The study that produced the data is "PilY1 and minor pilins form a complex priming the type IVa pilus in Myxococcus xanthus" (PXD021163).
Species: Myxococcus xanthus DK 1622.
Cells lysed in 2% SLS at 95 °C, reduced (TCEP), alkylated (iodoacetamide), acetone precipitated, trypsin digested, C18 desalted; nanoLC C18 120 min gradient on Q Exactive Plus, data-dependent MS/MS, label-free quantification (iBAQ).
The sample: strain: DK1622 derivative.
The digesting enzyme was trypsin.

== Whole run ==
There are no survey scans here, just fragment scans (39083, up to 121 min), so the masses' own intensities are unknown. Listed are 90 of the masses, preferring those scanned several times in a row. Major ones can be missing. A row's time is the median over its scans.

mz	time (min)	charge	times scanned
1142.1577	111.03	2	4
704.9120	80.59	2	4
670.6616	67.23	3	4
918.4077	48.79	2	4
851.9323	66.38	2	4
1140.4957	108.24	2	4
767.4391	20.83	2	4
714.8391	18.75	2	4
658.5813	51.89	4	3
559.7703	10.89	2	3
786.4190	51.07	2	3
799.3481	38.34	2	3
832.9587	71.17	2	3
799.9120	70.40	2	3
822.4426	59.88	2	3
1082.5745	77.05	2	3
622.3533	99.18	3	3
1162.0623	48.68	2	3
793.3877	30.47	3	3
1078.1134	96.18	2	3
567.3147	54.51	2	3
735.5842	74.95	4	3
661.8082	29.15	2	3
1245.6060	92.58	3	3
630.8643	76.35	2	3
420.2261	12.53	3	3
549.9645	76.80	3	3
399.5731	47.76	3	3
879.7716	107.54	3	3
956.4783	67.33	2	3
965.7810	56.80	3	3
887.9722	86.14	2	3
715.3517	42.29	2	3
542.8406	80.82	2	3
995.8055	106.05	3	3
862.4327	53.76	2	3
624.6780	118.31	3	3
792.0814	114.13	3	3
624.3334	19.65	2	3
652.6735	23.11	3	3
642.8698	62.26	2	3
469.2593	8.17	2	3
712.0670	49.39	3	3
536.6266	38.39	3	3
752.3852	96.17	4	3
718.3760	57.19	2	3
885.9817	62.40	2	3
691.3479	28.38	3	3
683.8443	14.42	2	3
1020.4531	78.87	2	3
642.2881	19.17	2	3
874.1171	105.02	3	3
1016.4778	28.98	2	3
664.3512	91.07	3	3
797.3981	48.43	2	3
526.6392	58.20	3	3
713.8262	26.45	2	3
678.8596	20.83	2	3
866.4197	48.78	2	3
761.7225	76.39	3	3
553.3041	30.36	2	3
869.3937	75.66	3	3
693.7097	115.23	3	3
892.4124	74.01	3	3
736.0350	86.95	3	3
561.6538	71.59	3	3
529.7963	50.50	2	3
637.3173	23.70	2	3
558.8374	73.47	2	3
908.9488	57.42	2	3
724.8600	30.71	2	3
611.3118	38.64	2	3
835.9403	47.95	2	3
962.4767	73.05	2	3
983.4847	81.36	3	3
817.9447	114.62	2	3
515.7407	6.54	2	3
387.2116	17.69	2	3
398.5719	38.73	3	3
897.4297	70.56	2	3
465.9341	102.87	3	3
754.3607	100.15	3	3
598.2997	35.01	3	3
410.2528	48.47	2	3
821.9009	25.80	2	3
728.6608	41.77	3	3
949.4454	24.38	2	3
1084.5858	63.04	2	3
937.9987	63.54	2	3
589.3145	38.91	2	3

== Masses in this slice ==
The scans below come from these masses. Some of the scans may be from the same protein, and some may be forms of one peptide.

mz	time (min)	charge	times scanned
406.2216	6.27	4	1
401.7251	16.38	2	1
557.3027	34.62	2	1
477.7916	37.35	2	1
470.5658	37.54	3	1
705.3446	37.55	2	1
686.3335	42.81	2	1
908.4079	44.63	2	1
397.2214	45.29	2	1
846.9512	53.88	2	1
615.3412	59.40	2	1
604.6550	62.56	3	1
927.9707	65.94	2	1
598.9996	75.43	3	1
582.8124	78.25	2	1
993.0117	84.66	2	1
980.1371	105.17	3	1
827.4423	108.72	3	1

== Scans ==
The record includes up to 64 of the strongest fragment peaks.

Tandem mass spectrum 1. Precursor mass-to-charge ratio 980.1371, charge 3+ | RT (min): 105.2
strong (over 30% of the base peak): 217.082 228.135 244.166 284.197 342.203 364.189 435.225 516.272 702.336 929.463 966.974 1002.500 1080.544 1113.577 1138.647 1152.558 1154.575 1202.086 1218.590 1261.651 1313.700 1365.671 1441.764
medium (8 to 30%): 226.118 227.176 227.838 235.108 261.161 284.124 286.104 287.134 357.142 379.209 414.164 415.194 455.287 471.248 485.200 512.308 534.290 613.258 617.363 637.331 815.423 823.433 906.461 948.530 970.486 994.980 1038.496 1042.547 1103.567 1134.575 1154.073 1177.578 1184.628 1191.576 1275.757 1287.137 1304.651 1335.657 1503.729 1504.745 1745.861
Identified fragments: none
Best candidate: not identified
Some peaks fit a peptide that may have been co-isolated: TVYAVVNLSDLEQHFDAGATADVETLR, 3+, precursor 978.82. Ions: b3+ 364.189, b4+ 435.225, b5+ 534.290, y5+ 617.363, y11+ 1103.567, y12+ 1218.590, y13+ 1365.671

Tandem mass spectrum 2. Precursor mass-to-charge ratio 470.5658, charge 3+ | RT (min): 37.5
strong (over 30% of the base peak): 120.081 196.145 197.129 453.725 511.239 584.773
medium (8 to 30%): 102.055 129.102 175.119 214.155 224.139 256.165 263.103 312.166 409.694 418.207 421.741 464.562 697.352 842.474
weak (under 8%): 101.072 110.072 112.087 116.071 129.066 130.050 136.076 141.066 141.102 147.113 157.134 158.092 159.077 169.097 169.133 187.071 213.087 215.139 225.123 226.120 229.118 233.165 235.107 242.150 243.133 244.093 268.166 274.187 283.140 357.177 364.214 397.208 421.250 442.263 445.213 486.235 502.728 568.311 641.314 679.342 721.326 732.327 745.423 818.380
Identified fragments:
| m/z | ion |
|---|---|
| 175.119 | y1+ |
| 312.166 | y4++ |
| 418.207 | y6++ |
| 453.725 | y7++ |
| 511.239 | y8++ |
| 584.773 | y9++ |
| 641.314 | y10++ |
| 242.150 | b2+ |
| 158.092 | y1-NH3+ |
| 721.326 | y5-NH3+ |
| 818.380 | y6-NH3+ |
| 409.694 | y6-NH3++ |
| 445.213 | y7-NH3++ |
| 502.728 | y8-NH3++ |
| 224.139 | b2-H2O+ |
| 225.123 | b2-NH3+ |
| 486.235 | b4-H2O+ |
| 101.072 | a1+ |
| 214.155 | a2+ |
| 464.562 | prec-H2O+++ |
| 141.102 | int. AP-CO |
| 159.077 | int. DA-CO |
| 169.097 | int. AP |
| 187.071 | int. DA |
| 213.087 | int. PD |
| 235.107 | int. FD-CO |
| 263.103 | int. FD |
| 102.055 | Imm-E |
| 112.087 | Imm-R-NH3 |
| 120.081 | Imm-F |
| 136.076 | Imm-Y |
Best candidate: QLFDAPDRYER
Assignment confidence: 99%
Source protein: Peptidase, M16 (Pitrilysin) family (MXAN_0791, Q1DE69)

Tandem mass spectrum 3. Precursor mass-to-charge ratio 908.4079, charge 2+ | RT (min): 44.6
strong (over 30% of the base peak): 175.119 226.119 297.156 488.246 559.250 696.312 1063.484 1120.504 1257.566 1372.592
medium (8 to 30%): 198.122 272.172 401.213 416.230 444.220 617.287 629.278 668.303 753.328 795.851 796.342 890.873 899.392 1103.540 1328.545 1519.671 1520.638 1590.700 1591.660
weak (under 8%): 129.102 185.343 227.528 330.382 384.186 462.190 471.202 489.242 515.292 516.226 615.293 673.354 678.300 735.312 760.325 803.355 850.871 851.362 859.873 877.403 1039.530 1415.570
Identified fragments: none
Best candidate: no confident match

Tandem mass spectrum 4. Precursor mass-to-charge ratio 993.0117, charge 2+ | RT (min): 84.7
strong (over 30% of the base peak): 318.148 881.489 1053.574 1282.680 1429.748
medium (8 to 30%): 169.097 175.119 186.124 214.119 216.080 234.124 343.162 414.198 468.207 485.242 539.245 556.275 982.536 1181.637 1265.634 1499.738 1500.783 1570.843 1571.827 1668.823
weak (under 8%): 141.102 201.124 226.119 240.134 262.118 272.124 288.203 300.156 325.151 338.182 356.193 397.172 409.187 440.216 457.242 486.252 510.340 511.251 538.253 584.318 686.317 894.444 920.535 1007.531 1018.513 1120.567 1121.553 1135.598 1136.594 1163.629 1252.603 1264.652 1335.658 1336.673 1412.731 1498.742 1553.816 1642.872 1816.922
Identified fragments:
| m/z | ion |
|---|---|
| 175.119 | y1+ |
| 338.182 | y2+ |
| 584.318 | y4+ |
| 881.489 | y7+ |
| 982.536 | y8+ |
| 1053.574 | y9+ |
| 1181.637 | y10+ |
| 1282.680 | y11+ |
| 1429.748 | y12+ |
| 1571.827 | y14+ |
| 1642.872 | y15+ |
| 214.119 | b2+ |
| 343.162 | b3+ |
| 414.198 | b4+ |
| 485.242 | b5+ |
| 556.275 | b6+ |
| 1500.783 | b15+ |
| 1163.629 | y10-H2O+ |
| 1264.652 | y11-H2O+ |
| 1412.731 | y12-NH3+ |
| 1553.816 | y14-H2O+ |
| 325.151 | b3-H2O+ |
| 397.172 | b4-NH3+ |
| 468.207 | b5-NH3+ |
| 539.245 | b6-NH3+ |
| 686.317 | b7-NH3+ |
| 186.124 | a2+ |
| 457.242 | a5+ |
| 201.124 | int. SL |
| 272.124 | int. EAA |
| 300.156 | int. VEA |
Best candidate: NVEAAAFTQATPSLVFYR
Assignment confidence: 99%
Source protein: PfaD family protein (MXAN_3934, Q1D5F9)

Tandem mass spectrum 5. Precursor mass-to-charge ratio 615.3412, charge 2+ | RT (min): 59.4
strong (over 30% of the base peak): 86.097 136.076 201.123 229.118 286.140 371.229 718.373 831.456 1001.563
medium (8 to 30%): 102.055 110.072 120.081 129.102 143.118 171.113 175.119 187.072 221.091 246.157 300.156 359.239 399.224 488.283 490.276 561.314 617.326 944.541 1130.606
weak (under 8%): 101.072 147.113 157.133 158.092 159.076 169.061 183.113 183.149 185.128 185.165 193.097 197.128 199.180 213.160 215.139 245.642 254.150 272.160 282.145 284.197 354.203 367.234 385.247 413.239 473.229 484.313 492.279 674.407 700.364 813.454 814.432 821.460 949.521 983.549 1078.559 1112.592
Identified fragments:
| m/z | ion |
|---|---|
| 175.119 | y1+ |
| 246.157 | y2+ |
| 359.239 | y3+ |
| 488.283 | y4+ |
| 617.326 | y5+ |
| 718.373 | y6+ |
| 831.456 | y7+ |
| 944.541 | y8+ |
| 1001.563 | y9+ |
| 1130.606 | y10+ |
| 229.118 | b2+ |
| 286.140 | b3+ |
| 399.224 | b4+ |
| 158.092 | y1-NH3+ |
| 700.364 | y6-H2O+ |
| 814.432 | y7-NH3+ |
| 983.549 | y9-H2O+ |
| 492.279 | y9-H2O++ |
| 1112.592 | y10-H2O+ |
| 201.123 | a2+ |
| 371.229 | a4+ |
| 143.118 | int. GL-CO |
| 157.133 | int. LA-CO |
| 159.076 | int. EG-CO |
| 169.061 | int. EG-H2O |
| 171.113 | int. GL |
| 185.128 | int. LA |
| 187.072 | int. EG |
| 197.128 | int. LT-H2O |
| 215.139 | int. LT |
| 282.145 | int. EGL-H2O |
| 284.197 | int. GLL |
| 300.156 | int. EGL |
| 385.247 | int. GLLT |
| 413.239 | int. EGLL |
| 86.097 | Imm-L/I |
| 102.055 | Imm-E |
Best candidate: VEGLLTEELAR
Assignment confidence: 99%
Source protein: Peptidase, M16 (Pitrilysin) family (MXAN_0791, Q1DE69)

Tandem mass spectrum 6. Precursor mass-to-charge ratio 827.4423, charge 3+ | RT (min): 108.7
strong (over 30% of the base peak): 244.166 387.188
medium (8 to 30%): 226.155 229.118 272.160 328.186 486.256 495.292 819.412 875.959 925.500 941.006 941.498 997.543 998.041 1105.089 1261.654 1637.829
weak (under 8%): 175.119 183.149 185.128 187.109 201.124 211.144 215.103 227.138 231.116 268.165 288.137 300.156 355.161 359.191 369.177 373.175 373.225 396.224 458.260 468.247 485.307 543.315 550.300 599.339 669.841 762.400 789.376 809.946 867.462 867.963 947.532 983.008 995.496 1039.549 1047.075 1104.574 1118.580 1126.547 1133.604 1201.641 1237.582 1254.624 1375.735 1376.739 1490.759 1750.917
Identified fragments:
| m/z | ion |
|---|---|
| 244.166 | y2+ |
| 359.191 | y3+ |
| 543.315 | y5+ |
| 1376.739 | y12+ |
| 809.946 | y14++ |
| 867.462 | y15++ |
| 941.006 | y16++ |
| 997.543 | y17++ |
| 1047.075 | y18++ |
| 1104.574 | y19++ |
| 272.160 | b3+ |
| 387.188 | b4+ |
| 486.256 | b5+ |
| 599.339 | b6+ |
| 1118.580 | b20++ |
| 226.155 | y2-H2O+ |
| 227.138 | y2-NH3+ |
| 369.177 | b4-H2O+ |
| 468.247 | b5-H2O+ |
| 458.260 | a5+ |
| 185.128 | int. AL |
| 187.109 | int. DV-CO |
| 201.124 | int. LD-CO |
| 215.103 | int. DV |
| 229.118 | int. LD |
| 300.156 | int. ALD |
| 328.186 | int. LDV |
| 867.963 | y15++ M+1 |
| 998.041 | y17++ M+1 |
Best candidate: SALDVIFDLEADRLQHLAIDPK as its M+1 isotope
Assignment confidence: 90%
Source protein: Peptidase, M16 (Pitrilysin) family (MXAN_0791, Q1DE69)

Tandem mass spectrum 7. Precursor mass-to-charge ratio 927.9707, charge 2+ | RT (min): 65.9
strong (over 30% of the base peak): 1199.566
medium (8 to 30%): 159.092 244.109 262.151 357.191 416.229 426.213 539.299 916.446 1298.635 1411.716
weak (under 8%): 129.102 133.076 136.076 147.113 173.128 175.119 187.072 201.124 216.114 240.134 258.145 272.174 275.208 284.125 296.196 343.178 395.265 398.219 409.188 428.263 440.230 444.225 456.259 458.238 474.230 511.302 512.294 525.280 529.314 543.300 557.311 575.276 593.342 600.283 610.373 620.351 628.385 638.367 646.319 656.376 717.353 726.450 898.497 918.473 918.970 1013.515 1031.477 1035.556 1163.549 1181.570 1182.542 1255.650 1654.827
Identified fragments:
| m/z | ion |
|---|---|
| 175.119 | y1+ |
| 262.151 | y2+ |
| 474.230 | y4+ |
| 575.276 | y5+ |
| 646.319 | y6+ |
| 717.353 | y7+ |
| 916.446 | y9+ |
| 1031.477 | y10+ |
| 1199.566 | y12+ |
| 600.283 | y12++ |
| 1298.635 | y13+ |
| 1411.716 | y14+ |
| 1654.827 | y16+ |
| 201.124 | b2+ |
| 258.145 | b3+ |
| 444.225 | b4+ |
| 557.311 | b5+ |
| 656.376 | b6+ |
| 1182.542 | y12-NH3+ |
| 240.134 | b3-H2O+ |
| 426.213 | b4-H2O+ |
| 539.299 | b5-H2O+ |
| 638.367 | b6-H2O+ |
| 173.128 | a2+ |
| 416.229 | a4+ |
| 529.314 | a5+ |
| 628.385 | a6+ |
| 918.970 | prec-H2O++ |
| 187.072 | int. AD |
| 216.114 | int. GW-CO |
| 244.109 | int. GW |
| 284.125 | int. PAD |
| 343.178 | int. VGW |
| 357.191 | int. GWL |
| 456.259 | int. VGWL |
| 159.092 | Imm-W |
Best candidate: TVGWLVPADAQAATPDSR
Assignment confidence: 99%
Source protein: Peptidase, M16 (Pitrilysin) family (MXAN_0791, Q1DE69)

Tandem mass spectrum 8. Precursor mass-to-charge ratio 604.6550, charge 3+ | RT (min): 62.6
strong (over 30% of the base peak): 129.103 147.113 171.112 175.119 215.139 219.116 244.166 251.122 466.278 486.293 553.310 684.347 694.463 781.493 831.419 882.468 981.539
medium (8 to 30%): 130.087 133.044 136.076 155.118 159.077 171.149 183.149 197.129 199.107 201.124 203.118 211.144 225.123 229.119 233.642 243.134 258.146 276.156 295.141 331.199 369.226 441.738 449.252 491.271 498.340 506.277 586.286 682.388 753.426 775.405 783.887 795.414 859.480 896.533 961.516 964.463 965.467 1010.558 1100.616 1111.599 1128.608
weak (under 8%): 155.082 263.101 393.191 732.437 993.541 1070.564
Identified fragments:
| m/z | ion |
|---|---|
| 175.119 | y1+ |
| 369.226 | y3+ |
| 466.278 | y4+ |
| 233.642 | y4++ |
| 553.310 | y5+ |
| 684.347 | y6+ |
| 831.419 | y7+ |
| 201.124 | b2+ |
| 682.388 | b6+ |
| 753.426 | b7+ |
| 882.468 | b8+ |
| 441.738 | b8++ |
| 981.539 | b9+ |
| 491.271 | b9++ |
| 1128.608 | b10+ |
| 449.252 | y4-NH3+ |
| 1100.616 | a10+ |
| 171.112 | int. VA |
| 229.119 | int. EV |
Best candidate: LSRPEVAEVFMSPPPR
Assignment confidence: 99%
Source protein: PfaD family protein (MXAN_3934, Q1D5F9)

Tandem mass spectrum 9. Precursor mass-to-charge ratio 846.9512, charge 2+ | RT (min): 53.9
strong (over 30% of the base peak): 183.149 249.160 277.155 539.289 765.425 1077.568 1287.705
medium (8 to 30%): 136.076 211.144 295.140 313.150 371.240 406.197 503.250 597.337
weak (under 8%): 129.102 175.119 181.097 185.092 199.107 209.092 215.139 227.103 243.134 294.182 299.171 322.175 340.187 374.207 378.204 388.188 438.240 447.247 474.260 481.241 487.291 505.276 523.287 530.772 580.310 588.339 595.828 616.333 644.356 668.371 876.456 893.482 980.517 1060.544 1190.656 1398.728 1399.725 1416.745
Identified fragments:
| m/z | ion |
|---|---|
| 175.119 | y1+ |
| 371.240 | y3+ |
| 597.337 | y5+ |
| 668.371 | y6+ |
| 765.425 | y7+ |
| 893.482 | y8+ |
| 447.247 | y8++ |
| 980.517 | y9+ |
| 1077.568 | y10+ |
| 539.289 | y10++ |
| 1190.656 | y11+ |
| 595.828 | y11++ |
| 1287.705 | y12+ |
| 644.356 | y12++ |
| 1416.745 | y13+ |
| 277.155 | b2+ |
| 406.197 | b3+ |
| 503.250 | b4+ |
| 616.333 | b5+ |
| 580.310 | y5-NH3+ |
| 374.207 | y7-H2O++ |
| 876.456 | y8-NH3+ |
| 438.240 | y8-H2O++ |
| 1060.544 | y10-NH3+ |
| 530.772 | y10-NH3++ |
| 1398.728 | y13-H2O+ |
| 1399.725 | y13-NH3+ |
| 388.188 | b3-H2O+ |
| 249.160 | a2+ |
| 378.204 | a3+ |
| 588.339 | a5+ |
| 183.149 | int. PI-CO |
| 185.092 | int. PS |
| 199.107 | int. EP-CO |
| 209.092 | int. EP-H2O |
| 211.144 | int. PI |
| 215.139 | int. LE-CO |
| 227.103 | int. EP |
| 243.134 | int. LE |
| 295.140 | int. PSQ-H2O |
| 313.150 | int. PSQ |
| 322.175 | int. LEP-H2O |
| 340.187 | int. LEP |
| 481.241 | int. PSQPA |
| 523.287 | int. PIPSQ |
| 136.076 | Imm-Y |
Best candidate: YLEPIPSQPAPEPVR
Assignment confidence: 99%
Source protein: Peptidase, M16 (Pitrilysin) family (MXAN_0791, Q1DE69)

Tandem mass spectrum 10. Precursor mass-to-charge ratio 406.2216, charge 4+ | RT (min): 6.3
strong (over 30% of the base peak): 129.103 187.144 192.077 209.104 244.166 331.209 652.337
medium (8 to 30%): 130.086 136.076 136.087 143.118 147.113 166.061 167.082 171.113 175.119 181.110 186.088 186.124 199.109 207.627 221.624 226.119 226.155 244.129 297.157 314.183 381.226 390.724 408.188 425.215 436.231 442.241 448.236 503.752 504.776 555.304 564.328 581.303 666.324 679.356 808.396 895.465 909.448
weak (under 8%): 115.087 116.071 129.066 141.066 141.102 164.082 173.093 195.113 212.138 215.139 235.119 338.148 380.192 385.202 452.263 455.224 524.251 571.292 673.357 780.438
Identified fragments:
| m/z | ion |
|---|---|
| 147.113 | y1+ |
| 244.166 | y2+ |
| 381.226 | y3+ |
| 452.263 | y4+ |
| 581.303 | y5+ |
| 652.337 | y6+ |
| 780.438 | y7+ |
| 390.724 | y7++ |
| 895.465 | y8+ |
| 448.236 | y8++ |
| 504.776 | y9++ |
| 555.304 | y10++ |
| 186.124 | b2+ |
| 314.183 | b3+ |
| 442.241 | b4+ |
| 221.624 | b4++ |
| 129.103 | y1-H2O+ |
| 130.086 | y1-NH3+ |
| 226.155 | y2-H2O+ |
| 297.157 | b3-NH3+ |
| 425.215 | b4-NH3+ |
| 338.148 | int. EAH |
Best candidate: KGQQATIDKAEAHPK
Assignment confidence: 99%
Source protein: PfaD family protein (MXAN_3934, Q1D5F9)

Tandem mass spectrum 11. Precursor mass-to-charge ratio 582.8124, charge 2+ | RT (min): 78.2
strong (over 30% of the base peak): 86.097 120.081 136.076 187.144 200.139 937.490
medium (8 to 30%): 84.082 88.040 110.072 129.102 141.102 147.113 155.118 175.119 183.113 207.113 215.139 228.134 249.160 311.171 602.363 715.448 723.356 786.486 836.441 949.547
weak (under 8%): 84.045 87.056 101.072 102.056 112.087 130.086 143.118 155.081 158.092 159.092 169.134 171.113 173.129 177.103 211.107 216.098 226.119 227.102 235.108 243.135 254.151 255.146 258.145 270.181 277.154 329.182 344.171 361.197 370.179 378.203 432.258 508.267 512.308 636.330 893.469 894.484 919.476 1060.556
Identified fragments:
| m/z | ion |
|---|---|
| 175.119 | y1+ |
| 361.197 | y2+ |
| 508.267 | y3+ |
| 636.330 | y4+ |
| 723.356 | y5+ |
| 836.441 | y6+ |
| 937.490 | y7+ |
| 228.134 | b2+ |
| 329.182 | b3+ |
| 158.092 | y1-NH3+ |
| 344.171 | y2-NH3+ |
| 919.476 | y7-H2O+ |
| 211.107 | b2-NH3+ |
| 311.171 | b3-H2O+ |
| 87.056 | a1+ |
| 200.139 | a2+ |
| 187.144 | int. IT-CO |
| 215.139 | int. IT |
| 216.098 | int. SQ |
| 84.045 | Imm-Q-NH3 |
| 86.097 | Imm-L/I |
| 101.072 | Imm-Q |
| 112.087 | Imm-R-NH3 |
| 120.081 | Imm-F |
| 159.092 | Imm-W |
Best candidate: NITLSQFWR
Assignment confidence: 99%
Source protein: Peptidase, M16 (Pitrilysin) family (MXAN_0791, Q1DE69)

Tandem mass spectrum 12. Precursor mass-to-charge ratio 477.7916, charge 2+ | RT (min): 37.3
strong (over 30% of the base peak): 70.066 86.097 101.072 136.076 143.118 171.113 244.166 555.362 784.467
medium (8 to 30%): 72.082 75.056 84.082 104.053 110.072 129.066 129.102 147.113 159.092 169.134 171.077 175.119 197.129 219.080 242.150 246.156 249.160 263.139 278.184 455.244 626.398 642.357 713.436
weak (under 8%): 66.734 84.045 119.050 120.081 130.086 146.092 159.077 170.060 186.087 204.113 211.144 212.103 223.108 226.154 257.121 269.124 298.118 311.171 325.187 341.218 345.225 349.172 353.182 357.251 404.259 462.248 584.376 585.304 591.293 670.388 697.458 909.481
Identified fragments:
| m/z | ion |
|---|---|
| 175.119 | y1+ |
| 246.156 | y2+ |
| 345.225 | y3+ |
| 555.362 | y5+ |
| 278.184 | y5++ |
| 626.398 | y6+ |
| 713.436 | y7+ |
| 784.467 | y8+ |
| 171.113 | b2+ |
| 242.150 | b3+ |
| 311.171 | b4-H2O+ |
| 143.118 | a2+ |
| 159.077 | int. AS |
| 211.144 | int. PL |
| 70.066 | Imm-P |
| 72.082 | Imm-V |
| 86.097 | Imm-L/I |
Best candidate: GIASAPLVAR
Assignment confidence: 99%
Source protein: PfaD family protein (MXAN_3934, Q1D5F9)

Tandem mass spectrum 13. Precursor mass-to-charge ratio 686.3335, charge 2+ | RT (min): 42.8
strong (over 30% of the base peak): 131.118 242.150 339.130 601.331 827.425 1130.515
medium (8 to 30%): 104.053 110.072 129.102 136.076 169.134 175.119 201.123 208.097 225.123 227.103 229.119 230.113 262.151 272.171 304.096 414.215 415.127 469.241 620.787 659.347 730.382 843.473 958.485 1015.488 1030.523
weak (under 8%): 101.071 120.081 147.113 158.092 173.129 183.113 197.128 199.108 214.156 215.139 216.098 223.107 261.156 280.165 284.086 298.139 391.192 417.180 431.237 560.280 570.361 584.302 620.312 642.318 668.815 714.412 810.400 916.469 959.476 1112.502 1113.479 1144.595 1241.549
Identified fragments: none
Best candidate: unknown

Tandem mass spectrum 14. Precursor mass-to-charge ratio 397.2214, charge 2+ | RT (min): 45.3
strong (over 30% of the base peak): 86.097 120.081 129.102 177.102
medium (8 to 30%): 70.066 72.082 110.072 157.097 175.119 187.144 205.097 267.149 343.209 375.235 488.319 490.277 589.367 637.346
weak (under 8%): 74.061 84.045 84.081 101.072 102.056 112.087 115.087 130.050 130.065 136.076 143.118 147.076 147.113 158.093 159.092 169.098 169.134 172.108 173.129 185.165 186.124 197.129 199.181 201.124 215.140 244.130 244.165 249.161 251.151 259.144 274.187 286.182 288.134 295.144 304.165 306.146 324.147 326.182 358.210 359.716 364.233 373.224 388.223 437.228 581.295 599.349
Identified fragments:
| m/z | ion |
|---|---|
| 175.119 | y1+ |
| 343.209 | y3+ |
| 490.277 | y4+ |
| 637.346 | y5+ |
| 157.097 | b2+ |
| 304.165 | b3+ |
| 158.093 | y1-NH3+ |
| 326.182 | y3-NH3+ |
| 129.102 | a2+ |
| 169.098 | int. PA |
| 267.149 | int. FF-CO |
| 295.144 | int. FF |
| 70.066 | Imm-P |
| 72.082 | Imm-V |
| 112.087 | Imm-R-NH3 |
| 120.081 | Imm-F |
Best candidate: GVFFPAR
Assignment confidence: 95%
Source protein: PfaD family protein (MXAN_3934, Q1D5F9)
Probable co-eluting peptide: GFTLTVR, 2+, precursor 397.23. Ions: b2+ 205.097, y2+ 274.187, b3+ 306.146, y3+ 375.235, y4+ 488.319, y5+ 589.367

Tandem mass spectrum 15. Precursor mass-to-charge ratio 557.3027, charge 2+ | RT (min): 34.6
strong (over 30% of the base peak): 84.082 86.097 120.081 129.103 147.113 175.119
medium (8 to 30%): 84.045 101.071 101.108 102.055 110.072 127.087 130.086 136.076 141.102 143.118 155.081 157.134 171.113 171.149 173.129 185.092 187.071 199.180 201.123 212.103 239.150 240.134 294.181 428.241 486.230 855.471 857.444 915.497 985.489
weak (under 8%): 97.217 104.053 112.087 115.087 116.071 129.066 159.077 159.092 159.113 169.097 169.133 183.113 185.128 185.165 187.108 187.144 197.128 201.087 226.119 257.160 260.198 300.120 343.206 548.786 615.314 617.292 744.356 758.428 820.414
Identified fragments:
| m/z | ion |
|---|---|
| 147.113 | y1+ |
| 294.181 | y2+ |
| 615.314 | y5+ |
| 744.356 | y6+ |
| 857.444 | y7+ |
| 985.489 | y8+ |
| 257.160 | b2+ |
| 820.414 | b7+ |
| 129.103 | y1-H2O+ |
| 130.086 | y1-NH3+ |
| 239.150 | b2-H2O+ |
| 240.134 | b2-NH3+ |
| 101.108 | a1+ |
| 548.786 | prec-NH3++ |
| 84.045 | Imm-E-H2O |
| 84.082 | Imm-K-NH3 |
| 86.097 | Imm-L/I |
| 101.071 | Imm-Q |
| 102.055 | Imm-E |
| 120.081 | Imm-F |
Best candidate: KQLESSFFK
Assignment confidence: 99%
Source protein: PfaD family protein (MXAN_3934, Q1D5F9)

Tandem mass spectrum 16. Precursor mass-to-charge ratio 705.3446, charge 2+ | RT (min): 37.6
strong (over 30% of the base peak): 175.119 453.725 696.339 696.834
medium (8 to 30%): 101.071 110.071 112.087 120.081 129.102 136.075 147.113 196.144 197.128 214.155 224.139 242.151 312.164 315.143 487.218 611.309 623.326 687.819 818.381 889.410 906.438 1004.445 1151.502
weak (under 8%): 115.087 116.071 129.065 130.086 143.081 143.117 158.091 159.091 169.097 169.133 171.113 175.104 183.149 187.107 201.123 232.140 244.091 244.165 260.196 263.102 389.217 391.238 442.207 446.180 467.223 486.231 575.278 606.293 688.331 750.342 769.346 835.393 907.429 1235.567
The same neutral mass as scan 2, in a different charge state and at about the same time. Shared peaks include scan 2's b2+, y1+ and y7++.
Identified fragments:
| m/z | ion |
|---|---|
| 175.119 | y1+ |
| 467.223 | y3+ |
| 623.326 | y4+ |
| 835.393 | y6+ |
| 906.438 | y7+ |
| 453.725 | y7++ |
| 242.151 | b2+ |
| 389.217 | b3+ |
| 575.278 | b5+ |
| 1235.567 | b10+ |
| 158.091 | y1-NH3+ |
| 606.293 | y4-NH3+ |
| 818.381 | y6-NH3+ |
| 889.410 | y7-NH3+ |
| 1004.445 | y8-NH3+ |
| 1151.502 | y9-NH3+ |
| 224.139 | b2-H2O+ |
| 486.231 | b4-H2O+ |
| 487.218 | b4-NH3+ |
| 769.346 | b7-H2O+ |
| 101.071 | a1+ |
| 214.155 | a2+ |
| 696.339 | prec-H2O++ |
| 696.834 | prec-NH3++ |
| 169.097 | int. AP |
| 263.102 | int. FD |
| 112.087 | Imm-R-NH3 |
| 120.081 | Imm-F |
| 136.075 | Imm-Y |
Best candidate: QLFDAPDRYER
Assignment confidence: 99%
Source protein: Peptidase, M16 (Pitrilysin) family (MXAN_0791, Q1DE69)

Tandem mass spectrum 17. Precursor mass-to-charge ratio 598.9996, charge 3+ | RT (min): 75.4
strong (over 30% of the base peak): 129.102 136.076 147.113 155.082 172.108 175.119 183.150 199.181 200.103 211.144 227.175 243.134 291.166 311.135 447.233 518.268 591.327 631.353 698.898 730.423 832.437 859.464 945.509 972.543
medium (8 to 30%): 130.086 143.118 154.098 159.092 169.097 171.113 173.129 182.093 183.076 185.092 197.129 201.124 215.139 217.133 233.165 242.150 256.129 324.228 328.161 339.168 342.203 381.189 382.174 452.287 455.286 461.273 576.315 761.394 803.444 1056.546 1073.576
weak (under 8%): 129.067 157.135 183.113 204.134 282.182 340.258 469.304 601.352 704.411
Identified fragments:
| m/z | ion |
|---|---|
| 147.113 | y1+ |
| 204.134 | y2+ |
| 291.166 | y3+ |
| 461.273 | y5+ |
| 761.394 | y7+ |
| 832.437 | y8+ |
| 945.509 | y9+ |
| 1073.576 | y10+ |
| 698.898 | y13++ |
| 200.103 | b2+ |
| 328.161 | b3+ |
| 129.102 | y1-H2O+ |
| 130.086 | y1-NH3+ |
| 1056.546 | y10-NH3+ |
| 182.093 | b2-H2O+ |
| 183.076 | b2-NH3+ |
| 311.135 | b3-NH3+ |
| 381.189 | b4-H2O+ |
| 382.174 | b4-NH3+ |
| 591.327 | b6-H2O+ |
| 704.411 | b7-H2O+ |
| 172.108 | a2+ |
| 282.182 | int. APL |
| 324.228 | int. PLI |
| 452.287 | int. PLIQ |
| 136.076 | Imm-Y |
Best candidate: QAQAPLIQLAYHGISGK
Assignment confidence: 99%
Source protein: Peptidase, M16 (Pitrilysin) family (MXAN_0791, Q1DE69)
Probable co-eluting peptide: LLLEVLASQGR, 2+, precursor 599.86. Ions: y1+ 175.119, b2+ 227.175, b3+ 340.258, y4+ 447.233, b4+ 469.304, y5+ 518.268, y6+ 631.353, y7+ 730.423, y8+ 859.464, y9+ 972.543

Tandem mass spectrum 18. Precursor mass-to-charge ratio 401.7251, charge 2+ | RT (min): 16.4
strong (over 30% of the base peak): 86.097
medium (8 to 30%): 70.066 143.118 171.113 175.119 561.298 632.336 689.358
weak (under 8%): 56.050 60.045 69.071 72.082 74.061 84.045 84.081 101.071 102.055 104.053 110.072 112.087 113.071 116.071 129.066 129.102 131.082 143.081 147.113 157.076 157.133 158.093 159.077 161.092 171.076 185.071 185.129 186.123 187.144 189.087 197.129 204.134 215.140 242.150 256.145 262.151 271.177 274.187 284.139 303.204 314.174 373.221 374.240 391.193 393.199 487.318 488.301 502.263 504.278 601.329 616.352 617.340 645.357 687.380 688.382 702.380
Identified fragments:
| m/z | ion |
|---|---|
| 175.119 | y1+ |
| 262.151 | y2+ |
| 391.193 | y3+ |
| 504.278 | y4+ |
| 561.298 | y5+ |
| 632.336 | y6+ |
| 689.358 | y7+ |
| 171.113 | b2+ |
| 242.150 | b3+ |
| 158.093 | y1-NH3+ |
| 143.118 | a2+ |
| 101.071 | int. GA-CO |
| 129.066 | int. GA |
| 60.045 | Imm-S |
| 84.045 | Imm-E-H2O |
| 86.097 | Imm-L/I |
| 102.055 | Imm-E |
| 112.087 | Imm-R-NH3 |
Best candidate: LGAGIESR
Assignment confidence: 99%
Source protein: Peptidase, M16 (Pitrilysin) family (MXAN_0791, Q1DE69)

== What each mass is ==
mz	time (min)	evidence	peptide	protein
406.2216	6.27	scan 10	KGQQATIDKAEAHPK	PfaD family protein (Q1D5F9)
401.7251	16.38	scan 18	LGAGIESR	Peptidase, M16 (Pitrilysin) family (Q1DE69)
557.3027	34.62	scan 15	KQLESSFFK	PfaD family protein (Q1D5F9)
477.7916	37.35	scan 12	GIASAPLVAR	PfaD family protein (Q1D5F9)
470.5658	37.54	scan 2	QLFDAPDRYER	Peptidase, M16 (Pitrilysin) family (Q1DE69)
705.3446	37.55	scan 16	QLFDAPDRYER	Peptidase, M16 (Pitrilysin) family (Q1DE69)
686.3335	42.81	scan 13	unknown	-
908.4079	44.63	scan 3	unknown	-
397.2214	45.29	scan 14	GVFFPAR	PfaD family protein (Q1D5F9)
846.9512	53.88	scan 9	YLEPIPSQPAPEPVR	Peptidase, M16 (Pitrilysin) family (Q1DE69)
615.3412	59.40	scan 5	VEGLLTEELAR	Peptidase, M16 (Pitrilysin) family (Q1DE69)
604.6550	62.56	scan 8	LSRPEVAEVFMSPPPR	PfaD family protein (Q1D5F9)
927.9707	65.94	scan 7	TVGWLVPADAQAATPDSR	Peptidase, M16 (Pitrilysin) family (Q1DE69)
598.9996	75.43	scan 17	QAQAPLIQLAYHGISGK	Peptidase, M16 (Pitrilysin) family (Q1DE69)
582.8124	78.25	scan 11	NITLSQFWR	Peptidase, M16 (Pitrilysin) family (Q1DE69)
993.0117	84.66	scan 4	NVEAAAFTQATPSLVFYR	PfaD family protein (Q1D5F9)
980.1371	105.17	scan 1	unknown	-
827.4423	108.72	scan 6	SALDVIFDLEADRLQHLAIDPK as its M+1 isotope	Peptidase, M16 (Pitrilysin) family (Q1DE69)

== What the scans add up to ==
- Scans 2, 5, 6, 7, 9, 11, 16, 17 and 18: 8 peptides of Peptidase, M16 (Pitrilysin) family (MXAN_0791, Q1DE69). These scans cover residues 56-63, 151-172, 263-277, 294-310, 374-384, 400-408, 432-442 and 462-479 of its 484 residues.
- Scans 4, 8, 10, 12, 14 and 15: 6 peptides of PfaD family protein (MXAN_3934, Q1D5F9). These scans cover residues 58-67, 132-149, 171-186, 330-336, 359-367 and 384-398 of its 485 residues.